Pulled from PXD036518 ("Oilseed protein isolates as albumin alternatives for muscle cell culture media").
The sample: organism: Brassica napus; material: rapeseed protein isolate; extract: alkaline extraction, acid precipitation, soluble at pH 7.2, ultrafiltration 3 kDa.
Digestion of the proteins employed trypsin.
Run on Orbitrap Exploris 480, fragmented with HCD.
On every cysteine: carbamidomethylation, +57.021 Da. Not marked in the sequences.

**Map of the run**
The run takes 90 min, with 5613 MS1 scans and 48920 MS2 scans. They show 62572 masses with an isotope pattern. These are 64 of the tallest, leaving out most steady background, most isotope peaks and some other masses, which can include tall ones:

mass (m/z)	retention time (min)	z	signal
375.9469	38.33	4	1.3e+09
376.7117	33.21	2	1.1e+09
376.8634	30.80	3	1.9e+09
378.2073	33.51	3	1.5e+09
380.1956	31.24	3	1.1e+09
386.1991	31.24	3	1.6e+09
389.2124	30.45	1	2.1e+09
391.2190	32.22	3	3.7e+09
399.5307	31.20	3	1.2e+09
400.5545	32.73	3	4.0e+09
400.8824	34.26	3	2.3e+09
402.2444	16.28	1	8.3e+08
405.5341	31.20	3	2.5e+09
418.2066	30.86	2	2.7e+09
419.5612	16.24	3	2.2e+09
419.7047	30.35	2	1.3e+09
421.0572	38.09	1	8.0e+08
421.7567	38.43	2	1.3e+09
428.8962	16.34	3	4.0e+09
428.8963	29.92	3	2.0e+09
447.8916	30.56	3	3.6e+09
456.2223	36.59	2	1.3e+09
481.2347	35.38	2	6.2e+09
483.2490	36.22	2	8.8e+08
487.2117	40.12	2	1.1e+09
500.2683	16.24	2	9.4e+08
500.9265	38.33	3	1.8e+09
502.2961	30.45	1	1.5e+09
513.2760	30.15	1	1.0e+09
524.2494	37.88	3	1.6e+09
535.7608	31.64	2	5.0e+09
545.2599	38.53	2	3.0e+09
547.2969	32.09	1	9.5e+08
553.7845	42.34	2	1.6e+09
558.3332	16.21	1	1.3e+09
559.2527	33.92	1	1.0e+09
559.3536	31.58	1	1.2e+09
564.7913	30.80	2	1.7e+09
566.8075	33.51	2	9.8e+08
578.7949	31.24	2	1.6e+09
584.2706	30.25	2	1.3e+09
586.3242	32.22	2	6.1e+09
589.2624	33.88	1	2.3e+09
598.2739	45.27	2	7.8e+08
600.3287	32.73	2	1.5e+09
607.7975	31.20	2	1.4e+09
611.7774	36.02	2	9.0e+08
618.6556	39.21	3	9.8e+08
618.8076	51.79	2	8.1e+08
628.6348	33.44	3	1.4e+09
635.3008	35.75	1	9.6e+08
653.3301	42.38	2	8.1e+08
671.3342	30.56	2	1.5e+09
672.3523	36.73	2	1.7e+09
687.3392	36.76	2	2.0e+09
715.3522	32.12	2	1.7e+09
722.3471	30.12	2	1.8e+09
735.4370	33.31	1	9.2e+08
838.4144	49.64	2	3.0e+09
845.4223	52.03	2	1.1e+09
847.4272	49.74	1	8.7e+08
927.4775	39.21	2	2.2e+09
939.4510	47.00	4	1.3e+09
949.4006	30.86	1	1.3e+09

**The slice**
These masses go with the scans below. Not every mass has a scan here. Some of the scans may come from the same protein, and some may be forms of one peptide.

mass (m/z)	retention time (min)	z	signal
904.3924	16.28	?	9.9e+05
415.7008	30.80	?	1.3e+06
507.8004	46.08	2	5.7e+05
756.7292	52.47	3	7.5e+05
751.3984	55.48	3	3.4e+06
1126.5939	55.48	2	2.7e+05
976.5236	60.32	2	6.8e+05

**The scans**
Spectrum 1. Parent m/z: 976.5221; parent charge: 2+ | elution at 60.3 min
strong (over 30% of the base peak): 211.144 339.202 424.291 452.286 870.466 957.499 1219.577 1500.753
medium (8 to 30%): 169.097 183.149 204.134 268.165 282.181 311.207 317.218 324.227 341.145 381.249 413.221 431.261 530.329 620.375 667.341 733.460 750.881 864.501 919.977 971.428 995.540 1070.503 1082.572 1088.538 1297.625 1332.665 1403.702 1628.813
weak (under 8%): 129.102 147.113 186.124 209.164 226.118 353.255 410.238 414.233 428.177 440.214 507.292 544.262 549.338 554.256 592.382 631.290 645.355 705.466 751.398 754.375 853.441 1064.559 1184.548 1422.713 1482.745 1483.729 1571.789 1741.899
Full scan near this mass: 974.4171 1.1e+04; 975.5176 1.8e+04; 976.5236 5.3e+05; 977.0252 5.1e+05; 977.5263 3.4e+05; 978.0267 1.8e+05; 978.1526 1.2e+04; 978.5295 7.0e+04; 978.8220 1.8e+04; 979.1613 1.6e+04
Interpreted peaks: 147.113 (y1 +K); 204.134 (y2 +G); 317.218 (y3 +I); 431.261 (y4 +N); 530.329 (y5 +V); 645.355 (y6 +D); 870.466 (y8 +PQ); 957.499 (y9 +S); 1088.538 (y10 +M); 1219.577 (y11 +M); 1332.665 (y12 +L); 1403.702 (y13 +A); 1500.753 (y14 +P); 750.881 (y14²⁺); 1571.789 (y15 +A); 1628.813 (y16 +G); 1741.899 (y17 +L); 919.977 (y18²⁺ +P); 211.144 (b2 +LP); 324.227 (b3 +L); 381.249 (b4 +G); 452.286 (b5 +A); 549.338 (b6 +P); 620.375 (b7 +A); 733.460 (b8 +L); 864.501 (b9 +M); 995.540 (b10 +M); 1082.572 (b11 +S); 1422.713 (b14 +PQD); 129.102 (y1-H2O); 186.124 (y2-H2O); 414.233 (y4-NH3); 853.441 (y8-NH3); 1482.745 (y14-H2O); 1483.729 (y14-NH3); 1064.559 (b11-H2O); 183.149 (a2); 353.255 (a4); 424.291 (a5); 592.382 (a7); 705.466 (a8); 169.097 (int AP); 226.118 (int PQ); 268.165 (int PLG); 282.181 (int PAL); 339.202 (int PLGA); 341.145 (int PQD); 413.221 (int PALM); 428.177 (int SPQD); 440.214 (int PQDV); 507.292 (int PLGAPA); 544.262 (int PALMM); 554.256 (int PQDVN); 631.290 (int PALMMS); 667.341 (int PQDVNI)
Match: LPLGAPALMMSPQDVNIGK
Estimated confidence: near certain
From: a variant or close relative of BnaAnng05720D protein (BnaAnng05720D, A0A078HPD4)

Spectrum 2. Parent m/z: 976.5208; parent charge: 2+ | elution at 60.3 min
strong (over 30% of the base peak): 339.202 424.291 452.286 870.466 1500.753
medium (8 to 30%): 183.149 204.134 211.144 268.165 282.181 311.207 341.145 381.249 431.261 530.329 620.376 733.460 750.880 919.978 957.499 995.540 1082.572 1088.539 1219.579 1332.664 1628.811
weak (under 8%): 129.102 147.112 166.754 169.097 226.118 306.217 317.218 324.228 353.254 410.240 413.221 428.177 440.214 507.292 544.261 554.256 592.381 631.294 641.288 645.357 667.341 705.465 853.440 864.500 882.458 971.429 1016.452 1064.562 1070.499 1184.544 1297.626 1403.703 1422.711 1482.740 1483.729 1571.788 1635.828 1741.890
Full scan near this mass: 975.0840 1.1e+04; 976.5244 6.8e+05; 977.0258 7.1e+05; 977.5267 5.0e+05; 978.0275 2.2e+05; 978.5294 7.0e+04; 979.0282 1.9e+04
Same precursor as scan 1 and at about the same time. The peaks in common include that scan's y12, y13, y14, y14²⁺, y15, y16, y17 and y18²⁺.
Interpreted peaks: 147.112 (y1 +K); 204.134 (y2 +G); 317.218 (y3 +I); 431.261 (y4 +N); 530.329 (y5 +V); 645.357 (y6 +D); 870.466 (y8 +PQ); 957.499 (y9 +S); 1088.539 (y10 +M); 1219.579 (y11 +M); 1332.664 (y12 +L); 1403.703 (y13 +A); 1500.753 (y14 +P); 750.880 (y14²⁺); 1571.788 (y15 +A); 1628.811 (y16 +G); 1741.890 (y17 +L); 919.978 (y18²⁺ +P); 211.144 (b2 +LP); 324.228 (b3 +L); 381.249 (b4 +G); 452.286 (b5 +A); 620.376 (b7 +PA); 733.460 (b8 +L); 864.500 (b9 +M); 995.540 (b10 +M); 1082.572 (b11 +S); 1422.711 (b14 +PQD); 1635.828 (b16 +VN); 129.102 (y1-H2O); 853.440 (y8-NH3); 1482.740 (y14-H2O); 1483.729 (y14-NH3); 306.217 (b3-H2O); 1064.562 (b11-H2O); 183.149 (a2); 353.254 (a4); 424.291 (a5); 592.381 (a7); 705.465 (a8); 169.097 (int AP); 226.118 (int PQ); 268.165 (int PLG); 282.181 (int PAL); 339.202 (int PLGA); 341.145 (int PQD); 413.221 (int PALM); 428.177 (int SPQD); 440.214 (int PQDV); 507.292 (int PLGAPA); 544.261 (int PALMM); 554.256 (int PQDVN); 631.294 (int PALMMS); 667.341 (int PQDVNI)
Match: LPLGAPALMMSPQDVNIGK
Estimated confidence: near certain
From: a variant or close relative of BnaAnng05720D protein (BnaAnng05720D, A0A078HPD4)

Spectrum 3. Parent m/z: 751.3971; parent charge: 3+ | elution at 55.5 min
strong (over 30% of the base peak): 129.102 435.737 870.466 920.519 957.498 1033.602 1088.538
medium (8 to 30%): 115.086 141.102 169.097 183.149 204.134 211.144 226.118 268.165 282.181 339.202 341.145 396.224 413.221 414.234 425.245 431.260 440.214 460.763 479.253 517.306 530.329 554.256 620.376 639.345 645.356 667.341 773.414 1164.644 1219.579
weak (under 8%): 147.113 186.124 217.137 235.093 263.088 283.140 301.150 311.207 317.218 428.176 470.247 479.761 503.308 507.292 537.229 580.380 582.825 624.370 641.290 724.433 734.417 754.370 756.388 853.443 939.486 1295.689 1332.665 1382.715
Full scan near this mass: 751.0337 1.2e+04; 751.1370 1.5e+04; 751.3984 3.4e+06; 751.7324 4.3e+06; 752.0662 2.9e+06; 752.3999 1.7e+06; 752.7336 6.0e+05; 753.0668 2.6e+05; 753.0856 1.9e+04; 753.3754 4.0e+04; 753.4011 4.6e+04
Compared with scan 1, this peptide measures about 300.14 Da heavier. Recurring here: that scan's y4, y5, y6, y8, y9, y10, y11 and y12. Shifted by that mass: scan 1's b3 to 624.370 (b6 here), b7 to 920.519 (b10 here), b8 to 1033.602 (b11 here), b9 to 1164.644 (b12 here), b10 to 1295.689 (b13 here).
Interpreted peaks: 147.113 (y1 +K); 204.134 (y2 +G); 317.218 (y3 +I); 431.260 (y4 +N); 530.329 (y5 +V); 645.356 (y6 +D); 773.414 (y7 +Q); 870.466 (y8 +P); 435.737 (y8²⁺); 957.498 (y9 +S); 479.253 (y9²⁺); 1088.538 (y10 +M); 1219.579 (y11 +M); 1332.665 (y12 +L); 301.150 (b3 +GDK); 414.234 (b4 +L); 624.370 (b6 +PL); 425.245 (b9²⁺ +GAP); 920.519 (b10 +A); 460.763 (b10²⁺); 1033.602 (b11 +L); 517.306 (b11²⁺); 1164.644 (b12 +M); 582.825 (b12²⁺); 1295.689 (b13 +M); 1382.715 (b14 +S); 129.102 (y1-H2O); 186.124 (y2-H2O); 756.388 (y7-NH3); 853.443 (y8-NH3); 939.486 (y9-H2O); 470.247 (y9-H2O²⁺); 283.140 (b3-H2O); 396.224 (b4-H2O); 734.417 (b8-H2O); 639.345 (b13-H2O²⁺); 141.102 (int AP-CO); 169.097 (int AP); 183.149 (int LP-CO); 211.144 (int LP); 226.118 (int PQ); 235.093 (int MM-CO); 263.088 (int MM); 268.165 (int PLG); 282.181 (int PAL); 339.202 (int PLGA); 341.145 (int PQD); 413.221 (int PALM); 428.176 (int SPQD); 440.214 (int PQDV); 507.292 (int PLGAPA); 554.256 (int PQDVN); 667.341 (int PQDVNI)
Match: GDKLPLGAPALMMSPQDVNIGK
Estimated confidence: near certain
From: a variant or close relative of BnaAnng05720D protein (BnaAnng05720D, A0A078HPD4)

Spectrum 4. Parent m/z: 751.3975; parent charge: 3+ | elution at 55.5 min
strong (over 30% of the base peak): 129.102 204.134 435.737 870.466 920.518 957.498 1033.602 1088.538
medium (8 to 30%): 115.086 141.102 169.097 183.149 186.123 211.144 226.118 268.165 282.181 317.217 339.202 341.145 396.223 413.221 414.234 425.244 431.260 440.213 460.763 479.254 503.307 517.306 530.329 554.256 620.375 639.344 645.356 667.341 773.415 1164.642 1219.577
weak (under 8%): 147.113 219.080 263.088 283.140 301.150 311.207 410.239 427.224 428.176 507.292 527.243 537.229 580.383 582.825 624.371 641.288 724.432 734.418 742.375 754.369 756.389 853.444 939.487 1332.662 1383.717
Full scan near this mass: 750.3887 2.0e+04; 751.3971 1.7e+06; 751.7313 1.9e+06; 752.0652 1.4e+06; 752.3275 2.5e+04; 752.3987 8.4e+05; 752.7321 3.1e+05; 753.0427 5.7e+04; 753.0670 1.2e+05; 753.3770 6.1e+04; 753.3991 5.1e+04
Same precursor as scan 3 and at about the same time. Shared peaks include that scan's y7, y8, y8²⁺, y9, y9²⁺, y10, y11 and y12.
Interpreted peaks: 147.113 (y1 +K); 204.134 (y2 +G); 317.217 (y3 +I); 431.260 (y4 +N); 530.329 (y5 +V); 645.356 (y6 +D); 773.415 (y7 +Q); 870.466 (y8 +P); 435.737 (y8²⁺); 957.498 (y9 +S); 479.254 (y9²⁺); 1088.538 (y10 +M); 1219.577 (y11 +M); 1332.662 (y12 +L); 301.150 (b3 +GDK); 414.234 (b4 +L); 624.371 (b6 +PL); 425.244 (b9²⁺ +GAP); 920.518 (b10 +A); 460.763 (b10²⁺); 1033.602 (b11 +L); 517.306 (b11²⁺); 1164.642 (b12 +M); 582.825 (b12²⁺); 129.102 (y1-H2O); 186.123 (y2-H2O); 756.389 (y7-NH3); 853.444 (y8-NH3); 427.224 (y8-NH3²⁺); 939.487 (y9-H2O); 283.140 (b3-H2O); 396.223 (b4-H2O); 734.418 (b8-H2O); 639.344 (b13-H2O²⁺); 141.102 (int AP-CO); 169.097 (int AP); 183.149 (int LP-CO); 211.144 (int LP); 219.080 (int MS); 226.118 (int PQ); 263.088 (int MM); 268.165 (int PLG); 282.181 (int PAL); 339.202 (int PLGA); 341.145 (int PQD); 413.221 (int PALM); 428.176 (int SPQD); 440.213 (int PQDV); 507.292 (int PLGAPA); 554.256 (int PQDVN); 667.341 (int PQDVNI)
Match: GDKLPLGAPALMMSPQDVNIGK
Estimated confidence: near certain
From: a variant or close relative of BnaAnng05720D protein (BnaAnng05720D, A0A078HPD4)

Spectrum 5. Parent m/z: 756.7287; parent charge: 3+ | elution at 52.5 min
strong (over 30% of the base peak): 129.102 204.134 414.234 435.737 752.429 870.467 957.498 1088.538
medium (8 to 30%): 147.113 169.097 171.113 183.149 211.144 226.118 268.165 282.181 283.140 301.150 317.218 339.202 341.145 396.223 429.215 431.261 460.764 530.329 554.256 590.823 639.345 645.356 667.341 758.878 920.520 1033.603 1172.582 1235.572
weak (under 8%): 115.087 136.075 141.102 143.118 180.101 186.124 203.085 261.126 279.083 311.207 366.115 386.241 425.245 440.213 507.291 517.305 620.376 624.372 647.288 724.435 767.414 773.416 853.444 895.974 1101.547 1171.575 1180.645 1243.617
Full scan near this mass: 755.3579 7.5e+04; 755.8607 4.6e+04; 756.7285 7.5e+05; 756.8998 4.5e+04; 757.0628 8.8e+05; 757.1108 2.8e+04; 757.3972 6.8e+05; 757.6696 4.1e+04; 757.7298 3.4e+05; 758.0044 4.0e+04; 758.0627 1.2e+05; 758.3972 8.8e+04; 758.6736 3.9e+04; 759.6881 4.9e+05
Compared with scan 4, the neutral mass is about 15.99 Da heavier. Shared peaks include scan 4's y4, y5, y6, y7, y8, y8²⁺, y9 and y10. Moved by the same mass, divided by the ion's charge: scan 4's b12 to 1180.645, b12²⁺ to 590.823, y11 to 1235.572.
Interpreted peaks: 147.113 (y1 +K); 204.134 (y2 +G); 317.218 (y3 +I); 431.261 (y4 +N); 530.329 (y5 +V); 645.356 (y6 +D); 773.416 (y7 +Q); 870.467 (y8 +P); 435.737 (y8²⁺); 957.498 (y9 +S); 1088.538 (y10 +M); 1235.572 (y11 +M(ox)); 758.878 (y14²⁺ +PAL); 301.150 (b3 +GDK); 414.234 (b4 +L); 624.372 (b6 +PL); 752.429 (b8 +GA); 425.245 (b9²⁺ +P); 920.520 (b10 +A); 460.764 (b10²⁺); 1033.603 (b11 +L); 517.305 (b11²⁺); 1180.645 (b12 +M(ox)); 590.823 (b12²⁺); 129.102 (y1-H2O); 186.124 (y2-H2O); 853.444 (y8-NH3); 1171.575 (y11-CH4SO); 283.140 (b3-H2O); 396.223 (b4-H2O); 386.241 (a4); 724.435 (a8); 141.102 (int AP-CO); 143.118 (int LG-CO); 169.097 (int AP); 171.113 (int LG); 183.149 (int LP-CO); 211.144 (int LP); 226.118 (int PQ); 261.126 (int LM(ox)); 268.165 (int PLG); 279.083 (int M(ox)M); 282.181 (int PAL); 339.202 (int PLGA); 341.145 (int PQD); 366.115 (int M(ox)MS); 429.215 (int PALM(ox)); 440.213 (int PQDV); 507.291 (int PLGAPA); 554.256 (int PQDVN); 647.288 (int PALM(ox)MS); 667.341 (int PQDVNI); 1172.582 (y11-CH4SO 13C)
Match: GDKLPLGAPALM(ox)MSPQDVNIGK
Estimated confidence: near certain
From: a variant or close relative of BnaAnng05720D protein (BnaAnng05720D, A0A078HPD4)

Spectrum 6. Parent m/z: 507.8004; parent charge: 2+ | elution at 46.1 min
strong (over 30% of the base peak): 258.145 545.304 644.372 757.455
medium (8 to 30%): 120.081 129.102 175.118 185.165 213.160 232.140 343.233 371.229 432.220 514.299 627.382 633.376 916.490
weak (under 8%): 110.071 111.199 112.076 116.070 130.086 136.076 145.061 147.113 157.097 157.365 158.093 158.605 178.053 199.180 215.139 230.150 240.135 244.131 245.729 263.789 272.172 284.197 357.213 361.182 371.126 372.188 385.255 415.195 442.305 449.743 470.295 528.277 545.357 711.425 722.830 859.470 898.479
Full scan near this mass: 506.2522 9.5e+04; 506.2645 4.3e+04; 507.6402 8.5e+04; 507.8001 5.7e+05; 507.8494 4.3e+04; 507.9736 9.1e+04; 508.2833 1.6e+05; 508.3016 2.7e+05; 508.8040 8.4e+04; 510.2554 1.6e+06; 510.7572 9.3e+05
Interpreted peaks: 175.118 (y1 +R); 232.140 (y2 +G); 361.182 (y3 +E); 432.220 (y4 +A); 545.304 (y5 +L); 644.372 (y6 +V); 757.455 (y7 +I); 145.061 (b2 +SG); 258.145 (b3 +I); 371.229 (b4 +I); 470.295 (b5 +V); 158.093 (y1-NH3); 415.195 (y4-NH3); 528.277 (y5-NH3); 240.135 (b3-H2O); 230.150 (a3); 343.233 (a4); 442.305 (a5); 185.165 (int IV-CO); 213.160 (int IV); 284.197 (int GII)
Match: SGIIVLAEGR
Estimated confidence: near certain
From: Adenosylhomocysteinase (HID58_061332, A0ABQ7ZYA1)

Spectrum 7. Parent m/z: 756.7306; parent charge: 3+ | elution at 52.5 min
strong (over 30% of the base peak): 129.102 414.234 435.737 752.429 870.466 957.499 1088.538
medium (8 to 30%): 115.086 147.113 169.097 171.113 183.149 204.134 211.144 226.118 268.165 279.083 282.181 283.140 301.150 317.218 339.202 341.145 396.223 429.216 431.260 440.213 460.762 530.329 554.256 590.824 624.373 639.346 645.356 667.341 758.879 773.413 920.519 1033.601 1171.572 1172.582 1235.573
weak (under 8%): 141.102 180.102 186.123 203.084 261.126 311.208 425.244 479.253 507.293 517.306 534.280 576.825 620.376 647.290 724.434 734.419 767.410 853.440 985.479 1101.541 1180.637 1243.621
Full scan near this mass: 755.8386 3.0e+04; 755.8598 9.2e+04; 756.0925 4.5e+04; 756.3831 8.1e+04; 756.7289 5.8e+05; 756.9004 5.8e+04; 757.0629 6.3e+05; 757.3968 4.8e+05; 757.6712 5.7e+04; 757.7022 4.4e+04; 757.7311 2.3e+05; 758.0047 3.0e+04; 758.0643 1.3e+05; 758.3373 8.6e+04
Same precursor as scan 5 and at about the same time. The peaks in common include that scan's y6, y7, y8, y8²⁺, y9, y10, y11 and y14²⁺.
Interpreted peaks: 147.113 (y1 +K); 204.134 (y2 +G); 317.218 (y3 +I); 431.260 (y4 +N); 530.329 (y5 +V); 645.356 (y6 +D); 773.413 (y7 +Q); 870.466 (y8 +P); 435.737 (y8²⁺); 957.499 (y9 +S); 479.253 (y9²⁺); 1088.538 (y10 +M); 1235.573 (y11 +M(ox)); 758.879 (y14²⁺ +PAL); 301.150 (b3 +GDK); 414.234 (b4 +L); 624.373 (b6 +PL); 752.429 (b8 +GA); 425.244 (b9²⁺ +P); 920.519 (b10 +A); 460.762 (b10²⁺); 1033.601 (b11 +L); 517.306 (b11²⁺); 1180.637 (b12 +M(ox)); 590.824 (b12²⁺); 129.102 (y1-H2O); 186.123 (y2-H2O); 853.440 (y8-NH3); 1171.572 (y11-CH4SO); 283.140 (b3-H2O); 396.223 (b4-H2O); 734.419 (b8-H2O); 724.434 (a8); 141.102 (int AP-CO); 169.097 (int AP); 171.113 (int LG); 183.149 (int LP-CO); 211.144 (int LP); 226.118 (int PQ); 261.126 (int LM(ox)); 268.165 (int PLG); 279.083 (int M(ox)M); 282.181 (int PAL); 339.202 (int PLGA); 341.145 (int PQD); 429.216 (int PALM(ox)); 440.213 (int PQDV); 507.293 (int PLGAPA); 554.256 (int PQDVN); 647.290 (int PALM(ox)MS); 667.341 (int PQDVNI); 1172.582 (y11-CH4SO 13C)
Match: GDKLPLGAPALM(ox)MSPQDVNIGK
Estimated confidence: near certain
From: a variant or close relative of BnaAnng05720D protein (BnaAnng05720D, A0A078HPD4)

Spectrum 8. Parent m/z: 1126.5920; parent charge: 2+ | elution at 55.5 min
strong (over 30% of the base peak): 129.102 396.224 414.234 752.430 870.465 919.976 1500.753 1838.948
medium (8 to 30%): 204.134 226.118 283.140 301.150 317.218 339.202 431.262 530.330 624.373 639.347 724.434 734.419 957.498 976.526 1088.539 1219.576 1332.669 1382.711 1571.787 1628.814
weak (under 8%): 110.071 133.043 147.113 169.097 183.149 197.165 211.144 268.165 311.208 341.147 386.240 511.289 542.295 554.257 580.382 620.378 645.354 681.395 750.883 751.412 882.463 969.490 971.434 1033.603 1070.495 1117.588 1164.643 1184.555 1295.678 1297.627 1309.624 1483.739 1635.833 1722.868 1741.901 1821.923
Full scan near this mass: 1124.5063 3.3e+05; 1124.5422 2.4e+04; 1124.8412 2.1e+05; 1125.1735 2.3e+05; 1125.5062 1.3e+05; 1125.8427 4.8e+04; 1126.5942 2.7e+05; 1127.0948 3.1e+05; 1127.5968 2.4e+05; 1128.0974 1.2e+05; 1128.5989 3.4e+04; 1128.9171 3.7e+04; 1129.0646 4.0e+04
The same neutral mass as scan 3, at another charge and at about the same time. Recurring here: scan 3's y4, y5, y6, y8, y9, y10, y11 and y12.
Interpreted peaks: 147.113 (y1 +K); 204.134 (y2 +G); 317.218 (y3 +I); 431.262 (y4 +N); 530.330 (y5 +V); 645.354 (y6 +D); 870.465 (y8 +PQ); 957.498 (y9 +S); 1088.539 (y10 +M); 1219.576 (y11 +M); 1332.669 (y12 +L); 1500.753 (y14 +PA); 750.883 (y14²⁺); 1571.787 (y15 +A); 1628.814 (y16 +G); 1741.901 (y17 +L); 1838.948 (y18 +P); 919.976 (y18²⁺); 976.526 (y19²⁺ +L); 301.150 (b3 +GDK); 414.234 (b4 +L); 511.289 (b5 +P); 624.373 (b6 +L); 681.395 (b7 +G); 752.430 (b8 +A); 1033.603 (b11 +PAL); 1164.643 (b12 +M); 1295.678 (b13 +M); 1382.711 (b14 +S); 1722.868 (b17 +PQD); 1821.923 (b18 +V); 129.102 (y1-H2O); 1483.739 (y14-NH3); 283.140 (b3-H2O); 396.224 (b4-H2O); 734.419 (b8-H2O); 639.347 (b13-H2O²⁺); 386.240 (a4); 724.434 (a8); 1117.588 (p-H2O²⁺); 169.097 (int AP); 183.149 (int LP-CO); 211.144 (int LP); 226.118 (int PQ); 268.165 (int PLG); 339.202 (int PLGA); 341.147 (int PQD); 554.257 (int PQDVN)
Match: GDKLPLGAPALMMSPQDVNIGK
Estimated confidence: near certain
From: a variant or close relative of BnaAnng05720D protein (BnaAnng05720D, A0A078HPD4)

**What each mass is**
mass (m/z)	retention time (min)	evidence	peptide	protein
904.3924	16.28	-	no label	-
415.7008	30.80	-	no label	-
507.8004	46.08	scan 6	SGIIVLAEGR	Adenosylhomocysteinase (A0ABQ7ZYA1)
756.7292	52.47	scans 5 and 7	GDKLPLGAPALM(ox)MSPQDVNIGK	a variant or close relative of BnaAnng05720D protein (A0A078HPD4)
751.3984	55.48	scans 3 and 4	GDKLPLGAPALMMSPQDVNIGK	a variant or close relative of BnaAnng05720D protein (A0A078HPD4)
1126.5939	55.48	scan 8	GDKLPLGAPALMMSPQDVNIGK	a variant or close relative of BnaAnng05720D protein (A0A078HPD4)
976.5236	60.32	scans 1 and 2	LPLGAPALMMSPQDVNIGK	a variant or close relative of BnaAnng05720D protein (A0A078HPD4)

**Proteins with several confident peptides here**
- Scans 1, 2, 3, 4, 5, 7 and 8: 2 peptides of BnaAnng05720D protein (BnaAnng05720D, A0A078HPD4) or of its close relatives.